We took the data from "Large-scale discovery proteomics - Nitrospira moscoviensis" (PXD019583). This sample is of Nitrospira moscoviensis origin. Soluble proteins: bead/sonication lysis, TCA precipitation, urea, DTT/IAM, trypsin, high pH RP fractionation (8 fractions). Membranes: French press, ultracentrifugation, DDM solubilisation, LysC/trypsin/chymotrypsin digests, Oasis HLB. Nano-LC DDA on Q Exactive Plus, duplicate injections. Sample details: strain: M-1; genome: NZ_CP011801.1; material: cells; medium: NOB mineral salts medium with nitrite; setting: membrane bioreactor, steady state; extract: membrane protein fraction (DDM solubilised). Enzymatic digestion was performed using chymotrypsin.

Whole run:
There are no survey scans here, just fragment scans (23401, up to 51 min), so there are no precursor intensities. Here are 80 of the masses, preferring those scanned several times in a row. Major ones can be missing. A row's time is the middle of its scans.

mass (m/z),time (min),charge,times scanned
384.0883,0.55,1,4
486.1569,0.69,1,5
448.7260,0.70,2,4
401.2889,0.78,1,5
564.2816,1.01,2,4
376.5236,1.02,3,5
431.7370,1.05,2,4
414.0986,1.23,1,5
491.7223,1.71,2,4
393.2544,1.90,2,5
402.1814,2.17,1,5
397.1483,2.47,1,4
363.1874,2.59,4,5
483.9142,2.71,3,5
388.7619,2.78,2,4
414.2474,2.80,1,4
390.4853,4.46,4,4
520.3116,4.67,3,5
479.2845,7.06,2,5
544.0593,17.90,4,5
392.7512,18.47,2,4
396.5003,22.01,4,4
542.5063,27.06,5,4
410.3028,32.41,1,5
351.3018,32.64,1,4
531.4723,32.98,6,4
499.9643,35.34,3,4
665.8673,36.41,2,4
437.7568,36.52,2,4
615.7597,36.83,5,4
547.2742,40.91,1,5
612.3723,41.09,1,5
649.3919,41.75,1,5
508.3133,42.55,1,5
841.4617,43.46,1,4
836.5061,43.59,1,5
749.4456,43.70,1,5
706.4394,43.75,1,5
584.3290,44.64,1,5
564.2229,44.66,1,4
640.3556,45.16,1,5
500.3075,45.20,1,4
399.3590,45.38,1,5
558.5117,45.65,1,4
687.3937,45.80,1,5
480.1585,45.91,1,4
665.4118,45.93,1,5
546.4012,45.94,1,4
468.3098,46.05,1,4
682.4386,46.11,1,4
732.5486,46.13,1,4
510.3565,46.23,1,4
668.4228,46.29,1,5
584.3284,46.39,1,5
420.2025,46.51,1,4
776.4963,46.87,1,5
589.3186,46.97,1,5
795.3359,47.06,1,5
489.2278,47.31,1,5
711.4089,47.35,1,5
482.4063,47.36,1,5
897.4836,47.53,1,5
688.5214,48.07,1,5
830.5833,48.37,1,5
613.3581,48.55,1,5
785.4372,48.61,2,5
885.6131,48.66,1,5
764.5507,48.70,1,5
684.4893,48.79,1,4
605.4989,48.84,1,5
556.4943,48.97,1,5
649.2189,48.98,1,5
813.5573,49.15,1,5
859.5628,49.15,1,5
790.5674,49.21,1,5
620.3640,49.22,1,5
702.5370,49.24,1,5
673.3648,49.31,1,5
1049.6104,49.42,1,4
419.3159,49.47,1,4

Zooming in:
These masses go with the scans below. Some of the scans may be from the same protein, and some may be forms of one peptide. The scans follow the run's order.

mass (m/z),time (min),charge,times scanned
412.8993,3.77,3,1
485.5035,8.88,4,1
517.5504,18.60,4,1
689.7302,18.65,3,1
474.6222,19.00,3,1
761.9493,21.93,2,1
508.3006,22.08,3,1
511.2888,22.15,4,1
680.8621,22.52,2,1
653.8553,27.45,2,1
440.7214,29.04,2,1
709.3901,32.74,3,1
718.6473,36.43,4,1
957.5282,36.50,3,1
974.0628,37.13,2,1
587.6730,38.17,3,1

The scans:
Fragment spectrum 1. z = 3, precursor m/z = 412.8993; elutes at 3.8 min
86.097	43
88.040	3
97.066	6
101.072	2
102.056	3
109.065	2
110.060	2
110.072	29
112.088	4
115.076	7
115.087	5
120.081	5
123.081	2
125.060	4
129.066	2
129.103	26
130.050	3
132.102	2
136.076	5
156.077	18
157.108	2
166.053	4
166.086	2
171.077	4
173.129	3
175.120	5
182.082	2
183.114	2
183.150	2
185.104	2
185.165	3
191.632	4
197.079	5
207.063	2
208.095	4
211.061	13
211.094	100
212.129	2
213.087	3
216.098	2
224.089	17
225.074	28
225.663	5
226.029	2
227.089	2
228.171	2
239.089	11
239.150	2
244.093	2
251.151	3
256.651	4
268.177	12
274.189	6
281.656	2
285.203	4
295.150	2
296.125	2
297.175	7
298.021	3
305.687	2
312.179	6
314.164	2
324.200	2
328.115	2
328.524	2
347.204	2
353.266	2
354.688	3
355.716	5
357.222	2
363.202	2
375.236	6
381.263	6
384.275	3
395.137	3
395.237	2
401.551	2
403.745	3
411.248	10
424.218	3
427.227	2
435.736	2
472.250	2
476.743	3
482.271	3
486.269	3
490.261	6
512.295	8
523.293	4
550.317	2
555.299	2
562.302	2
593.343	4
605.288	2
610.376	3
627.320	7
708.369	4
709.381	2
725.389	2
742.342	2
Marked peaks:
156.077 → y1
312.179 → y2
411.248 → y3
512.295 → y4
256.651 → y4^2+
627.320 → y5
314.164 → y5^2+
742.342 → y6
476.743 → y8^2+
285.203 → b2
610.376 → b5
305.687 → b5^2+
725.389 → b6
363.202 → b6^2+
295.150 → y2-17
268.177 → b2-17
381.263 → b3-17
593.343 → b5-17
297.175 → b5-17^2+
708.369 → b6-17
354.688 → b6-17^2+
328.115 → internal PDD
357.222 → internal TVR
472.250 → internal DTVR
482.271 → internal RLPD
86.097 → imm. L/I
88.040 → imm. D
110.072 → imm. H
112.088 → imm. R-17
Proposed peptide: KRLPDDTVRH, 99%
Source protein: DNA-directed RNA polymerase subunit beta (rpoB, A0A0K2GAJ6)

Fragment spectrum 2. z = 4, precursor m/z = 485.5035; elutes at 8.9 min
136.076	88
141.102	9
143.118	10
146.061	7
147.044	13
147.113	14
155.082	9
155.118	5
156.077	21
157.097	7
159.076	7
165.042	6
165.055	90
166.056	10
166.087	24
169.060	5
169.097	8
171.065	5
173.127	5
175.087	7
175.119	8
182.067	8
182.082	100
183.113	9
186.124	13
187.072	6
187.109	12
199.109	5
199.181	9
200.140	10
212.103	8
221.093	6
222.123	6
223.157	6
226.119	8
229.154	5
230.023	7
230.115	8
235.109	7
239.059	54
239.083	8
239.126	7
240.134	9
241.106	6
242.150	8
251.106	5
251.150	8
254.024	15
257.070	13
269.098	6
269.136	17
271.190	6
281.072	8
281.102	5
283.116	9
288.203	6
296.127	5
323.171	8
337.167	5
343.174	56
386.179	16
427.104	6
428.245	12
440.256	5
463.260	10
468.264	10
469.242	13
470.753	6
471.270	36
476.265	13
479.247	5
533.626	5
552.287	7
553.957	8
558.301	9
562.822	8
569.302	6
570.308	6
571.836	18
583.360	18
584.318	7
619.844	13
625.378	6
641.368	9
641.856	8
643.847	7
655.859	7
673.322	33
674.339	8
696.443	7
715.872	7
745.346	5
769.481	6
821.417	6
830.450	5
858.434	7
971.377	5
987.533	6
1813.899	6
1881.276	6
Marked peaks:
182.082 → y1
343.174 → b3
558.301 → b5
673.322 → b6
337.167 → b6^2+
643.847 → b12^2+
715.872 → b14^2+
821.417 → b16-17^2+
136.076 → imm. Y
Proposed peptide: RADSKDGKKGKDSGLDVY, 90%
Source protein: DNA-directed RNA polymerase subunit beta (rpoB, A0A0K2GAJ6)

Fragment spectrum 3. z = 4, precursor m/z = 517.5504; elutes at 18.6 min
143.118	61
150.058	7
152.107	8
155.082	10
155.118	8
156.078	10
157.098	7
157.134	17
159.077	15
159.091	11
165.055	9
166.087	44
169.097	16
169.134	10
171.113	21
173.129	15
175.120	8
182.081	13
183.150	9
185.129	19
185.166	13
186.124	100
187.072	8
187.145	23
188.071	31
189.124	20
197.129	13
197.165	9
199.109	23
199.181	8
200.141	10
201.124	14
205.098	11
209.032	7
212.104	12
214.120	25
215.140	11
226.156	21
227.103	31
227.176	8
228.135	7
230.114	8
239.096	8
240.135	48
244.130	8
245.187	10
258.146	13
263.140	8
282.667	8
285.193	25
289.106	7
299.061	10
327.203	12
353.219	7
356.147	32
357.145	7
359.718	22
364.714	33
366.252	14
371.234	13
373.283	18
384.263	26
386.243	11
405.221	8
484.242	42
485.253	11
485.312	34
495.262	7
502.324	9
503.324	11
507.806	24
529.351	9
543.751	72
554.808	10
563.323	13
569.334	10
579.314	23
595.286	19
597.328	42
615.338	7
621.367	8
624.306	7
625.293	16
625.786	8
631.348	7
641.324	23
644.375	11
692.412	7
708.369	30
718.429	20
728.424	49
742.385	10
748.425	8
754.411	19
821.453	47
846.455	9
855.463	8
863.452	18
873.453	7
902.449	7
Marked peaks:
245.187 → y2
373.283 → y3
187.145 → y3^2+
502.324 → y4
728.424 → y6
364.714 → y6^2+
157.098 → b2
285.193 → b3
384.263 → b4
485.312 → b5
563.323 → b11^2+
227.176 → y2-18
366.252 → b4-18
554.808 → b11-17^2+
Proposed peptide: VGKVTPKGETQLTPEEKLL, 99%
Source protein: DNA-directed RNA polymerase subunit beta (rpoB, A0A0K2GAJ6)

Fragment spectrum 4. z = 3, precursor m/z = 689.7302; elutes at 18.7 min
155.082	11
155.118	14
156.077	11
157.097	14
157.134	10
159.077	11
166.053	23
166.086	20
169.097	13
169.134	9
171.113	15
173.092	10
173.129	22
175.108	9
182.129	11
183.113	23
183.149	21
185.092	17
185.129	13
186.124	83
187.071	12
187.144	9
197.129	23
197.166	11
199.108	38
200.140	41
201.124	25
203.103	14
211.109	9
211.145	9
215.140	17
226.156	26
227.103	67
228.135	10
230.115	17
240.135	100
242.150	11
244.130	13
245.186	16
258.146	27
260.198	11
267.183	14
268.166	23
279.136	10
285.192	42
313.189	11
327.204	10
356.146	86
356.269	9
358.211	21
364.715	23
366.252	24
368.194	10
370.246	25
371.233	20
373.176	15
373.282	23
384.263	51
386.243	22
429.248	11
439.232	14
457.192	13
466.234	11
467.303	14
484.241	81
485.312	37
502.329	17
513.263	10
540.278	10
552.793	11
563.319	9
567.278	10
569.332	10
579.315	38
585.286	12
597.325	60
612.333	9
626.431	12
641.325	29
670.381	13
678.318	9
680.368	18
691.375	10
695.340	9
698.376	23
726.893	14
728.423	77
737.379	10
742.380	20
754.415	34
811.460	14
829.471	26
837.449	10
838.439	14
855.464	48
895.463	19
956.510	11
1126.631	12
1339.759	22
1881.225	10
The same neutral mass as scan 3, in a different charge state and at about the same time. The peaks in common include scan 3's b5, b11^2+, y2, y3, y3^2+, y4, y6 and y6^2+.
Marked peaks:
245.186 → y2
373.282 → y3
187.144 → y3^2+
502.329 → y4
728.423 → y6
364.715 → y6^2+
829.471 → y7
157.097 → b2
285.192 → b3
384.263 → b4
485.312 → b5
563.319 → b11^2+
1339.759 → b13
670.381 → b13^2+
811.460 → y7-18
267.183 → b3-18
268.166 → b3-17
366.252 → b4-18
467.303 → b5-18
356.269 → a4
327.204 → internal TPK
356.146 → internal PEE
386.243 → internal GKVT
457.192 → internal TPEE
484.241 → internal PEEK
597.325 → internal PEEKL
641.325 → internal PKGETQ
Proposed peptide: VGKVTPKGETQLTPEEKLL, 99%
Source protein: DNA-directed RNA polymerase subunit beta (rpoB, A0A0K2GAJ6)

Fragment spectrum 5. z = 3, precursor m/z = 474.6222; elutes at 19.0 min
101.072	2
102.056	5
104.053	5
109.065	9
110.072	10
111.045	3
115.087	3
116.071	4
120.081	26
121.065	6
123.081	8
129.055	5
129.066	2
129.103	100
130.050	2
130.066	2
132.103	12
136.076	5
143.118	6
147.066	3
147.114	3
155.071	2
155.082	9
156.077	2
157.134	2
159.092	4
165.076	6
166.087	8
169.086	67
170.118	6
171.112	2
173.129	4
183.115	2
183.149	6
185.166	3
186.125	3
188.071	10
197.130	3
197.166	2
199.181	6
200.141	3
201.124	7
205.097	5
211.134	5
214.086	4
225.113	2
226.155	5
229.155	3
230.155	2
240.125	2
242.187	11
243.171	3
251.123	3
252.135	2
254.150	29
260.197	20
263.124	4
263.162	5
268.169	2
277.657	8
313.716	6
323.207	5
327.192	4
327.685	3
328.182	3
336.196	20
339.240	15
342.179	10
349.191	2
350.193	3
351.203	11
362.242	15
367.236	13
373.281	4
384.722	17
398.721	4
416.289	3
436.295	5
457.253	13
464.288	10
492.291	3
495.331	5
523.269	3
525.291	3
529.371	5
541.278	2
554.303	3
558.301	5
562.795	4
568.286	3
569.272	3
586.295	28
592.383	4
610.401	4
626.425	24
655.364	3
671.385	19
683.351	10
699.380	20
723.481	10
Marked peaks:
132.103 → y1
260.197 → y2
373.281 → y3
529.371 → y5
626.425 → y6
313.716 → y6^2+
723.481 → y7
362.242 → y7^2+
457.253 → b4
586.295 → b5
699.380 → b6
350.193 → b6^2+
398.721 → b7^2+
525.291 → b10^2+
242.187 → y2-18
243.171 → y2-17
568.286 → b5-18
569.272 → b5-17
558.301 → a5
671.385 → a6
252.135 → internal PPG
254.150 → internal PGV
351.203 → internal PPGV
367.236 → internal PGVI
464.288 → internal PPGVI
495.331 → internal PGVIK
592.383 → internal PPGVIK
102.056 → imm. E
Proposed peptide: KRGDELPPGVIKL, 99%
Source protein: DNA-directed RNA polymerase subunit beta (rpoB, A0A0K2GAJ6)

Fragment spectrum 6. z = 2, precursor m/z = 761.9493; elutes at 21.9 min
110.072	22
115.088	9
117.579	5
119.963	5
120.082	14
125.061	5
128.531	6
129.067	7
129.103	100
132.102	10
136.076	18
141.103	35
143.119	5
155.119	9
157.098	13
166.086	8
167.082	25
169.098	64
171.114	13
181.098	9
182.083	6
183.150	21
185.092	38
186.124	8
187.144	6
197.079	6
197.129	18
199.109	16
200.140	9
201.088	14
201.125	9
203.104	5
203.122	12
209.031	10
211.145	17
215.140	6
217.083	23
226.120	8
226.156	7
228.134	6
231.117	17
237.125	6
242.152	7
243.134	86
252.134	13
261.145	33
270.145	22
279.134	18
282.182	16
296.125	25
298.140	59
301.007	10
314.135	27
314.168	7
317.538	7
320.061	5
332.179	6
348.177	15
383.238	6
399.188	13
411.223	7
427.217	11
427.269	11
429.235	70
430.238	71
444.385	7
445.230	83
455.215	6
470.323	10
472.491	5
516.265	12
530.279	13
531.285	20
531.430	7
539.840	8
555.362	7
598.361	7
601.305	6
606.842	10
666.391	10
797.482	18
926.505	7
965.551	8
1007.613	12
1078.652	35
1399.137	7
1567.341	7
Marked peaks:
132.102 → y1
261.145 → y2
348.177 → y3
445.230 → y4
516.265 → y5
598.361 → y11^2+
200.140 → b2
427.269 → b5
555.362 → b6
797.482 → b8
1007.613 → b10
1078.652 → b11
539.840 → b11^2+
243.134 → y2-18
427.217 → y4-18
666.391 → b7-18
228.134 → internal AGV
282.182 → internal PLA
296.125 → internal PSE-18
314.135 → internal PSE
Proposed peptide: KAAGVKEIPLAPSEL, 99%
Source protein: DNA-directed RNA polymerase subunit beta (rpoB, A0A0K2GAJ6)

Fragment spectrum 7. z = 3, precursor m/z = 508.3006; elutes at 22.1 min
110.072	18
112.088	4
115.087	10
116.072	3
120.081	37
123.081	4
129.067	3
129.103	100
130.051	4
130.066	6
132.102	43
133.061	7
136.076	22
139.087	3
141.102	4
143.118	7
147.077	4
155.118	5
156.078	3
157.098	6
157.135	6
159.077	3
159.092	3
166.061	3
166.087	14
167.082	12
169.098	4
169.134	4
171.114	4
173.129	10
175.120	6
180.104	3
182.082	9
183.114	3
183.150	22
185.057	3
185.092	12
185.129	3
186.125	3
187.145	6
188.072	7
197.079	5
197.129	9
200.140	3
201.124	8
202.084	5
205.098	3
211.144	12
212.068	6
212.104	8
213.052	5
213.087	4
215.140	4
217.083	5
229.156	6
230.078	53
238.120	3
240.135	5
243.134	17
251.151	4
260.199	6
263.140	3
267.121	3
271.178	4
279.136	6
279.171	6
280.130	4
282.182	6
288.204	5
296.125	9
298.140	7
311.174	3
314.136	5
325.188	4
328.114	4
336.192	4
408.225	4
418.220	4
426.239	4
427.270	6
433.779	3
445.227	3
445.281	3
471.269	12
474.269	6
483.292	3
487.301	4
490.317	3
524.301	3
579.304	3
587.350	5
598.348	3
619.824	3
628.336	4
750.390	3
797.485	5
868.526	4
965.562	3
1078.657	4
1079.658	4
Same neutral mass as scan 6, at another charge and at about the same time. The peaks in common include scan 6's b2, b5, b8, b11, y1, y4 and y11^2+.
Marked peaks:
132.102 → y1
445.227 → y4
598.348 → y11^2+
200.140 → b2
271.178 → b3
427.270 → b5
797.485 → b8
1078.657 → b11
243.134 → y2-18
183.114 → b2-17
311.174 → b4-17
1079.658 → b11 M+1
Proposed peptide: KAAGVKEIPLAPSEL, 90%
Source protein: DNA-directed RNA polymerase subunit beta (rpoB, A0A0K2GAJ6)

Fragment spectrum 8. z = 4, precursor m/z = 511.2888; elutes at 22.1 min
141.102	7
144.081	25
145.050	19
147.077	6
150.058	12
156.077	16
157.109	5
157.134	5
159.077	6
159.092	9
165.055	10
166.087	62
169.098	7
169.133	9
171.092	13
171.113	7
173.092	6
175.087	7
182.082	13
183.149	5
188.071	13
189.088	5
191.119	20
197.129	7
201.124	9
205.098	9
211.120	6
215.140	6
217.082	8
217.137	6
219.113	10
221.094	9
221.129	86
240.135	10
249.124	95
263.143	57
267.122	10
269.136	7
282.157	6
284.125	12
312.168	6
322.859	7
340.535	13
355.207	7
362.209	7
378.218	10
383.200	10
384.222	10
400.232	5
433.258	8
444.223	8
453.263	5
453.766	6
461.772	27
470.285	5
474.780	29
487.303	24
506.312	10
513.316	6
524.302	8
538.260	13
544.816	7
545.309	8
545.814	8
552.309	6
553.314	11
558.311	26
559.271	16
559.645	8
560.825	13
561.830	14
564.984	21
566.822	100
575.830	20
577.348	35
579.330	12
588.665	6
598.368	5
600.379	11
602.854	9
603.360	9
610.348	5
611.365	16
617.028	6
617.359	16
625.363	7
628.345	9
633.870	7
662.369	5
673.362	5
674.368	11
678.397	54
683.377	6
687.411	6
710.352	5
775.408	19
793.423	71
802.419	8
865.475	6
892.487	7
Marked peaks:
166.087 → y1
506.312 → y4
577.348 → y5
678.397 → y6
793.423 → y7
892.487 → y8
865.475 → y16^2+
157.109 → b2^2+
433.258 → b7^2+
322.859 → b8^3+
355.207 → b9^3+
575.830 → b10^2+
384.222 → b10^3+
625.363 → b11^2+
564.984 → b15^3+
588.665 → b16^3+
775.408 → y7-18
474.780 → b8-18^2+
566.822 → b10-18^2+
674.368 → b12-17^2+
284.125 → internal PGE
400.232 → internal TARA
444.223 → internal DTAR
Proposed peptide: RRLRPGETPSVDTARALF, 99%
Source protein: DNA-directed RNA polymerase subunit beta (rpoB, A0A0K2GAJ6)

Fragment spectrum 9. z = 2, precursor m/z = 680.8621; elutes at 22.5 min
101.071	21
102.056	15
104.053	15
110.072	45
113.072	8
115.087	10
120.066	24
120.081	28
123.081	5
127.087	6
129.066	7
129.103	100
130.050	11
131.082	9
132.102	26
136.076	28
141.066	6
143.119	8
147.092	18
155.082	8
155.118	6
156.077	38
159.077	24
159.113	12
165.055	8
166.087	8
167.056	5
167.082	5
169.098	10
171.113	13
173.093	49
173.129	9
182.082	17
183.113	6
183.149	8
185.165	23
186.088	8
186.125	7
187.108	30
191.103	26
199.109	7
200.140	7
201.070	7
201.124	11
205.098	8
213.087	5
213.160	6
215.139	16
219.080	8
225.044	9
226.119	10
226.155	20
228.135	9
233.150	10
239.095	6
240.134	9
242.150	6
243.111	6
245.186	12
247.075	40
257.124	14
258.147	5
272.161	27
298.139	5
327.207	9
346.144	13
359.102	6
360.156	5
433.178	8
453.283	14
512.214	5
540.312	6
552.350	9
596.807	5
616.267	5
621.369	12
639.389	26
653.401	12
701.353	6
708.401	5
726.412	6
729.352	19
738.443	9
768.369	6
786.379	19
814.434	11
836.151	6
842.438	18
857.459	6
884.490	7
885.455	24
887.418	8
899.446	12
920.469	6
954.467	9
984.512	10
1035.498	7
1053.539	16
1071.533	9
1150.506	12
Marked peaks:
120.066 → y1
191.103 → y2
247.075 → b2
346.144 → b3
433.178 → b4
786.379 → b7
885.455 → b8
984.512 → b9
1071.533 → b10
102.056 → y1-18
173.093 → y2-18
272.161 → y3-18
512.214 → b5-18
768.369 → b7-18
1053.539 → b10-18
219.080 → a2
857.459 → a8
240.134 → internal SVA-18
258.147 → internal SVA
453.283 → internal PKQV
552.350 → internal PKQVV
101.071 → imm. Q
104.053 → imm. M
Proposed peptide: MDVSPKQVVSVAT, 99%
Source protein: DNA-directed RNA polymerase subunit beta (rpoB, A0A0K2GAJ6)

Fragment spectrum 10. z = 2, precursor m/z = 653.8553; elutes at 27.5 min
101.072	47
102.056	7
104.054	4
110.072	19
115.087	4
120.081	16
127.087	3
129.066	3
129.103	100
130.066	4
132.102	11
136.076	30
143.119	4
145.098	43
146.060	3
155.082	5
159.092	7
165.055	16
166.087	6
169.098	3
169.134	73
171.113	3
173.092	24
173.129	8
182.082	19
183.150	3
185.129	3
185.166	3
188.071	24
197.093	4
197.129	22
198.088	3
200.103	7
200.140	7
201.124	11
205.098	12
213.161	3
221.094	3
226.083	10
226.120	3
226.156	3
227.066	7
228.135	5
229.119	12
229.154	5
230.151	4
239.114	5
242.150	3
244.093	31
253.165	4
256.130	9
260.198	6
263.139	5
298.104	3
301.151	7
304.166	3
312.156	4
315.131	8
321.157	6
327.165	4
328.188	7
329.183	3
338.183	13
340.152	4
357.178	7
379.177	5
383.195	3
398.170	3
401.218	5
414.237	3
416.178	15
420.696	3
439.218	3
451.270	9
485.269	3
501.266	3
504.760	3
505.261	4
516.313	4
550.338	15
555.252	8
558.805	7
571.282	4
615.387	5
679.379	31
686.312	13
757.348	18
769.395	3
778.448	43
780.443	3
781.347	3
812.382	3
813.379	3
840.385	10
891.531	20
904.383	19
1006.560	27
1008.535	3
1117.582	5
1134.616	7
Marked peaks:
182.082 → y1
338.183 → y2
451.270 → y3
550.338 → y4
679.379 → y5
778.448 → y6
891.531 → y7
1006.560 → y8
1134.616 → y9
173.092 → b2
301.151 → b3
416.178 → b4
321.157 → y2-17
1117.582 → y9-17
558.805 → y9-18^2+
155.082 → b2-18
398.170 → b4-18
145.098 → a2
315.131 → internal AQD
328.188 → internal DIV
357.178 → internal QDI
101.072 → imm. Q
102.056 → imm. E
136.076 → imm. Y
Proposed peptide: TAQDIVEVIRY, 99%
Source protein: DNA-directed RNA polymerase subunit beta (rpoB, A0A0K2GAJ6)

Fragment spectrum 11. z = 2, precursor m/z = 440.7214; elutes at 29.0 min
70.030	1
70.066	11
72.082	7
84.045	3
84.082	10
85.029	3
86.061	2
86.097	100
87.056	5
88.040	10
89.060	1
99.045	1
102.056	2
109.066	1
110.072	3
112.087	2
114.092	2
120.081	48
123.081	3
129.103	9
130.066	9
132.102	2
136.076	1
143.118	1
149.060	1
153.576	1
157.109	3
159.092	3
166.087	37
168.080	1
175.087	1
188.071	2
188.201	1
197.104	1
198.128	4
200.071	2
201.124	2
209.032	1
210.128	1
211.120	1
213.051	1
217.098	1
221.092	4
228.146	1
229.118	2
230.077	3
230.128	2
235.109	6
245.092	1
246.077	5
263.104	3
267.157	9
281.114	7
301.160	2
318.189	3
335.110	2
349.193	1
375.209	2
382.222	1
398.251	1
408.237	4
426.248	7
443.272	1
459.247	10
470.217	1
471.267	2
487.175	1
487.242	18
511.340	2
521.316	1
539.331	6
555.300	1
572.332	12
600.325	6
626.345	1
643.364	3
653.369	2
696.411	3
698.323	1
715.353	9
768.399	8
Marked peaks:
166.087 → y1
281.114 → y2
301.160 → b3
487.242 → b4
600.325 → b5
715.353 → b6
263.104 → y2-18
197.104 → b2-17
470.217 → b4-17
698.323 → b6-17
459.247 → a4
572.332 → a5
201.124 → internal LD-28
229.118 → internal LD
86.097 → imm. L/I
88.040 → imm. D
112.087 → imm. R-17
120.081 → imm. F
159.092 → imm. W
Proposed peptide: RGSWLDF, 70%
Source protein: DNA-directed RNA polymerase subunit beta (rpoB, A0A0K2GAJ6), if the peptide is right

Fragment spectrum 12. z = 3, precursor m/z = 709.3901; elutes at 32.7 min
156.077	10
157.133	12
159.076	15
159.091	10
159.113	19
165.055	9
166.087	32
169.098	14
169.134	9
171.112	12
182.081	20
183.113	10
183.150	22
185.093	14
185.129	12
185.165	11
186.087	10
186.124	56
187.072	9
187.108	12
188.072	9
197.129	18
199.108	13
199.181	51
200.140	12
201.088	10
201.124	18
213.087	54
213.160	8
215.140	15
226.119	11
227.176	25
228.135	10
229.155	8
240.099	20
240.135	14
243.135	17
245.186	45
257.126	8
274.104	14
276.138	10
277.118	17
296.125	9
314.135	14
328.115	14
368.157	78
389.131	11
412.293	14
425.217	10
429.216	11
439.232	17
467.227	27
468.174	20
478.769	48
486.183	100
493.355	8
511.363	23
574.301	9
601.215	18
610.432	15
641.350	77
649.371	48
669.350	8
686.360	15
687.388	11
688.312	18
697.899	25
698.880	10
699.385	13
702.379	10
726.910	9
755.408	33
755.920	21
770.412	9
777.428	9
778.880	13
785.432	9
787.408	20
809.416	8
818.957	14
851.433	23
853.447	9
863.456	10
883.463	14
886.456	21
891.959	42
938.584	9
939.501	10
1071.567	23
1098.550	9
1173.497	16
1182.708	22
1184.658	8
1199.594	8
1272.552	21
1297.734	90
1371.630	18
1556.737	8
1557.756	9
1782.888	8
Marked peaks:
245.186 → y2
227.176 → b2
412.293 → b4
511.363 → b5
610.432 → b6
938.584 → b9
1182.708 → b11
1297.734 → b12
649.371 → b12^2+
697.899 → b13^2+
755.408 → b14^2+
1782.888 → b17
891.959 → b17^2+
493.355 → b5-18
199.181 → a2
274.104 → internal DTG
296.125 → internal PDT-18
314.135 → internal PDT
328.115 → internal DPD
389.131 → internal DTGD
486.183 → internal PDTGD
Proposed peptide: LLGKVVGRDLMDPDTGDVIL, 99%
Source protein: DNA-directed RNA polymerase subunit beta (rpoB, A0A0K2GAJ6)

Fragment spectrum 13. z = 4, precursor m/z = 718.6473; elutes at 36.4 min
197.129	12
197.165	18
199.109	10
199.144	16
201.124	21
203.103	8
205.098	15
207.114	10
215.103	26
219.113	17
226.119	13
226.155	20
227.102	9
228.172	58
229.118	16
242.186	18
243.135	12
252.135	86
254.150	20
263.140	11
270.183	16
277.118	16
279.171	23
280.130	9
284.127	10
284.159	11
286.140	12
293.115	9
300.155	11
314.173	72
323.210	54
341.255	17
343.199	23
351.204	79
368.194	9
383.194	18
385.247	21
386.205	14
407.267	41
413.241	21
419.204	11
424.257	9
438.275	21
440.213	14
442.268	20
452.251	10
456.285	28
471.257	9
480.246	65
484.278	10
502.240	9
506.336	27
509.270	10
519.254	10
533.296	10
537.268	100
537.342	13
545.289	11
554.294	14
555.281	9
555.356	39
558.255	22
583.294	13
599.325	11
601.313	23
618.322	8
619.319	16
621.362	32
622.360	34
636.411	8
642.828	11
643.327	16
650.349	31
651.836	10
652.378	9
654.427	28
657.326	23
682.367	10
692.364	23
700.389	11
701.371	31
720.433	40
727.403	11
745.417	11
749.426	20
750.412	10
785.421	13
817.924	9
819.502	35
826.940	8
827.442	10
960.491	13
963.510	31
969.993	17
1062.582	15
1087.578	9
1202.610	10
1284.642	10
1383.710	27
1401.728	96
Marked peaks:
279.171 → y2
407.267 → y3
506.336 → y4
621.362 → y5
720.433 → y6
819.502 → y7
386.205 → b4
558.255 → b6
657.326 → b7
785.421 → b8
601.313 → b12^2+
651.836 → b13^2+
1401.728 → b14
701.371 → b14^2+
826.940 → b17^2+
750.412 → b23^3+
368.194 → b4-18
1284.642 → b13-18
642.828 → b13-18^2+
643.327 → b13-17^2+
1383.710 → b14-18
692.364 → b14-18^2+
817.924 → b17-18^2+
960.491 → b20-18^2+
252.135 → internal PPG
254.150 → internal PGV
270.183 → internal GIV
286.140 → internal GVE
300.155 → internal EGI
314.173 → internal VVD
341.255 → internal VKI
343.199 → internal DVK
351.204 → internal VPPG
383.194 → internal PGVE
413.241 → internal VVDV
442.268 → internal VDVK
456.285 → internal DVKI
480.246 → internal PPGVE
537.268 → internal PPGVEG
622.360 → y5 M+1
827.442 → b17^2+ M+1
Proposed peptide: GEKAGDVKDTSLTVPPGVEGIVVDVKIF picked at isotope +2, 99%
Source protein: DNA-directed RNA polymerase subunit beta (rpoB, A0A0K2GAJ6)

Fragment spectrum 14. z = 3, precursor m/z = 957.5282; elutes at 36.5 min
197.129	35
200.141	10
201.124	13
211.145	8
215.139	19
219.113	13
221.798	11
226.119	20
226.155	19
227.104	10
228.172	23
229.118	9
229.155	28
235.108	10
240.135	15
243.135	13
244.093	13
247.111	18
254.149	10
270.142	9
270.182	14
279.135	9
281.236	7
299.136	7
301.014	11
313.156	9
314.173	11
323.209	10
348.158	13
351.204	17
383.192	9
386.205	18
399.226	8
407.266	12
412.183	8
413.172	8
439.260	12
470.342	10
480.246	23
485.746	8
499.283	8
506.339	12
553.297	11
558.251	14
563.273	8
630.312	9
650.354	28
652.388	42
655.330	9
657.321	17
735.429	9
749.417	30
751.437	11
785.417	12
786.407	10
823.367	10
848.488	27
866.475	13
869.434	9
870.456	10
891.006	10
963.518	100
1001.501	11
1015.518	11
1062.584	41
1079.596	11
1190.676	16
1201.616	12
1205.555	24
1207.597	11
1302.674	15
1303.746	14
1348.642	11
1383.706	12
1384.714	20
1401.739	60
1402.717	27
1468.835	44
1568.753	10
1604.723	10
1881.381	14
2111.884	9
Marked peaks:
407.266 → y3
506.339 → y4
1468.835 → y14
386.205 → b4
558.251 → b6
657.321 → b7
785.417 → b8
1001.501 → b10
1201.616 → b12
1302.674 → b13
1401.739 → b14
1383.706 → b14-18
1384.714 → b14-17
Proposed peptide: GEKAGDVKDTSLTVPPGVEGIVVDVKIF picked at isotope +1, 90%
Source protein: DNA-directed RNA polymerase subunit beta (rpoB, A0A0K2GAJ6)

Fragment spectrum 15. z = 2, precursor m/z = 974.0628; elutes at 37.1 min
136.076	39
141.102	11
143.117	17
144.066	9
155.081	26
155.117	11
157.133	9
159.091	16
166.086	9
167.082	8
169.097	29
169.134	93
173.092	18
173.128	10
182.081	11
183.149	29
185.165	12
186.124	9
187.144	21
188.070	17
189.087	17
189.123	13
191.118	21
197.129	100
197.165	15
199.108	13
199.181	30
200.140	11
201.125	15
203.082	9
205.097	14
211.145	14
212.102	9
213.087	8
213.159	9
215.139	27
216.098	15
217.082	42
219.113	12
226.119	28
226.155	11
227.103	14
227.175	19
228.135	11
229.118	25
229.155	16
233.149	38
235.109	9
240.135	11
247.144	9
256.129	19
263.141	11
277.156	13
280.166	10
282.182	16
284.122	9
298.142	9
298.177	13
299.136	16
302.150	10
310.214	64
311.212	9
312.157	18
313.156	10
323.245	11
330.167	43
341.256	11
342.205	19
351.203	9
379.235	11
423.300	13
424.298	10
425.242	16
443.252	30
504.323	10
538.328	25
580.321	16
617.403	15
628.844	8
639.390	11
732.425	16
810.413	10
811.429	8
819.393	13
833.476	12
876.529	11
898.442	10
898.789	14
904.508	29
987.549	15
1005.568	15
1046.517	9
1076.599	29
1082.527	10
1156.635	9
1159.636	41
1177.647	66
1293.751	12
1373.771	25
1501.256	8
Marked peaks:
233.149 → y2
341.256 → b3
504.323 → b4
617.403 → b5
732.425 → b6
833.476 → b7
904.508 → b8
1005.568 → b9
1076.599 → b10
1177.647 → b11
1373.771 → b13
215.139 → y2-18
330.167 → y3-18
443.252 → y4-18
211.145 → b2-17
323.245 → b3-18
987.549 → b9-18
1159.636 → b11-18
580.321 → b11-18^2+
628.844 → b12-18^2+
280.166 → internal TPV-18
298.177 → internal TPV
310.214 → internal PVI
342.205 → internal ILD
423.300 → internal PVIL
538.328 → internal PVILD
136.076 → imm. Y
Proposed peptide: KVIYLDTATATPVILDTL, 99%
Source protein: DNA-directed RNA polymerase subunit beta (rpoB, A0A0K2GAJ6)

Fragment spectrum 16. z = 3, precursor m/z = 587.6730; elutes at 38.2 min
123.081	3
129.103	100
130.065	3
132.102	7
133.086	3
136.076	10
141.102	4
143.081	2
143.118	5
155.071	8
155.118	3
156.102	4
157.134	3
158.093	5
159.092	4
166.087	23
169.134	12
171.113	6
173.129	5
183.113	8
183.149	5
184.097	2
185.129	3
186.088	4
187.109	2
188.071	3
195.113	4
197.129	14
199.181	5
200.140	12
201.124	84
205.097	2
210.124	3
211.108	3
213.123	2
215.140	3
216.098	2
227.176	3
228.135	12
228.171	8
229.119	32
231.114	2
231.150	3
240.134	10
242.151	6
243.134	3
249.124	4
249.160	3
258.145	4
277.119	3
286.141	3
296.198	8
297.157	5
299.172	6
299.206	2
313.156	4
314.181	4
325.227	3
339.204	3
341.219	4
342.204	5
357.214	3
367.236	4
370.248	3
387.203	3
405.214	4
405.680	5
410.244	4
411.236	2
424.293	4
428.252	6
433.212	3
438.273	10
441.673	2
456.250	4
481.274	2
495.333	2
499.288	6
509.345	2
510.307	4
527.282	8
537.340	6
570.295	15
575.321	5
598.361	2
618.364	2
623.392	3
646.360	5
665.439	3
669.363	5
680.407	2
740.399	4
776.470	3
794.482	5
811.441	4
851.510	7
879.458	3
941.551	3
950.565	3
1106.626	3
Marked peaks:
166.087 → y1
313.156 → y2
570.295 → y4
669.363 → y5
740.399 → y6
811.441 → y7
1106.626 → y10
229.119 → b2
342.204 → b3
456.250 → b4
527.282 → b5
851.510 → b8
950.565 → b9
211.108 → b2-18
201.124 → a2
428.252 → a4
499.288 → a5
242.151 → internal VAA
296.198 → internal PVV
299.172 → internal INA
314.181 → internal NAK
325.227 → internal KPV
339.204 → internal VKE-18
341.219 → internal LIN
357.214 → internal VKE
367.236 → internal PVVA
370.248 → internal AAVK
387.203 → internal KEF-18
405.214 → internal KEF
411.236 → internal NAKP
424.293 → internal KPVV
438.273 → internal PVVAA
537.340 → internal PVVAAV
Proposed peptide: DLINAKPVVAAVKEFF, 99%
Source protein: DNA-directed RNA polymerase subunit beta (rpoB, A0A0K2GAJ6)

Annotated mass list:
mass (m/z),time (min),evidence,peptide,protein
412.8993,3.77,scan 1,KRLPDDTVRH,rpoB
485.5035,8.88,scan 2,RADSKDGKKGKDSGLDVY,rpoB
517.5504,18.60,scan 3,VGKVTPKGETQLTPEEKLL,rpoB
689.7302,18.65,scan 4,VGKVTPKGETQLTPEEKLL,rpoB
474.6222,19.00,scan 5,KRGDELPPGVIKL,rpoB
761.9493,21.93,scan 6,KAAGVKEIPLAPSEL,rpoB
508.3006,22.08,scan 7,KAAGVKEIPLAPSEL,rpoB
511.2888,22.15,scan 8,RRLRPGETPSVDTARALF,rpoB
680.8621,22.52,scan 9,MDVSPKQVVSVAT,rpoB
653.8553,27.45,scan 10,TAQDIVEVIRY,rpoB
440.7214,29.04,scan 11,RGSWLDF (uncertain),"rpoB, if the peptide is right"
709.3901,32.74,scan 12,LLGKVVGRDLMDPDTGDVIL,rpoB
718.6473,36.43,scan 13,GEKAGDVKDTSLTVPPGVEGIVVDVKIF picked at isotope +2,rpoB
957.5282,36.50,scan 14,GEKAGDVKDTSLTVPPGVEGIVVDVKIF picked at isotope +1,rpoB
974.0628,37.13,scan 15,KVIYLDTATATPVILDTL,rpoB
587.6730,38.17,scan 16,DLINAKPVVAAVKEFF,rpoB

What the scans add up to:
- Scans 1, 2, 3, 4, 5, 6, 7, 8, 9, 10, 12, 13, 14, 15 and 16: 12 peptides of DNA-directed RNA polymerase subunit beta (rpoB, A0A0K2GAJ6). These scans cover residues 286-300, 341-358, 375-392, 428-438, 498-513, 660-672, 742-759, 892-910, 915-942, 987-1006, 1018-1027 and 1065-1077 of its 1318 residues. Scan 11 may belong here too.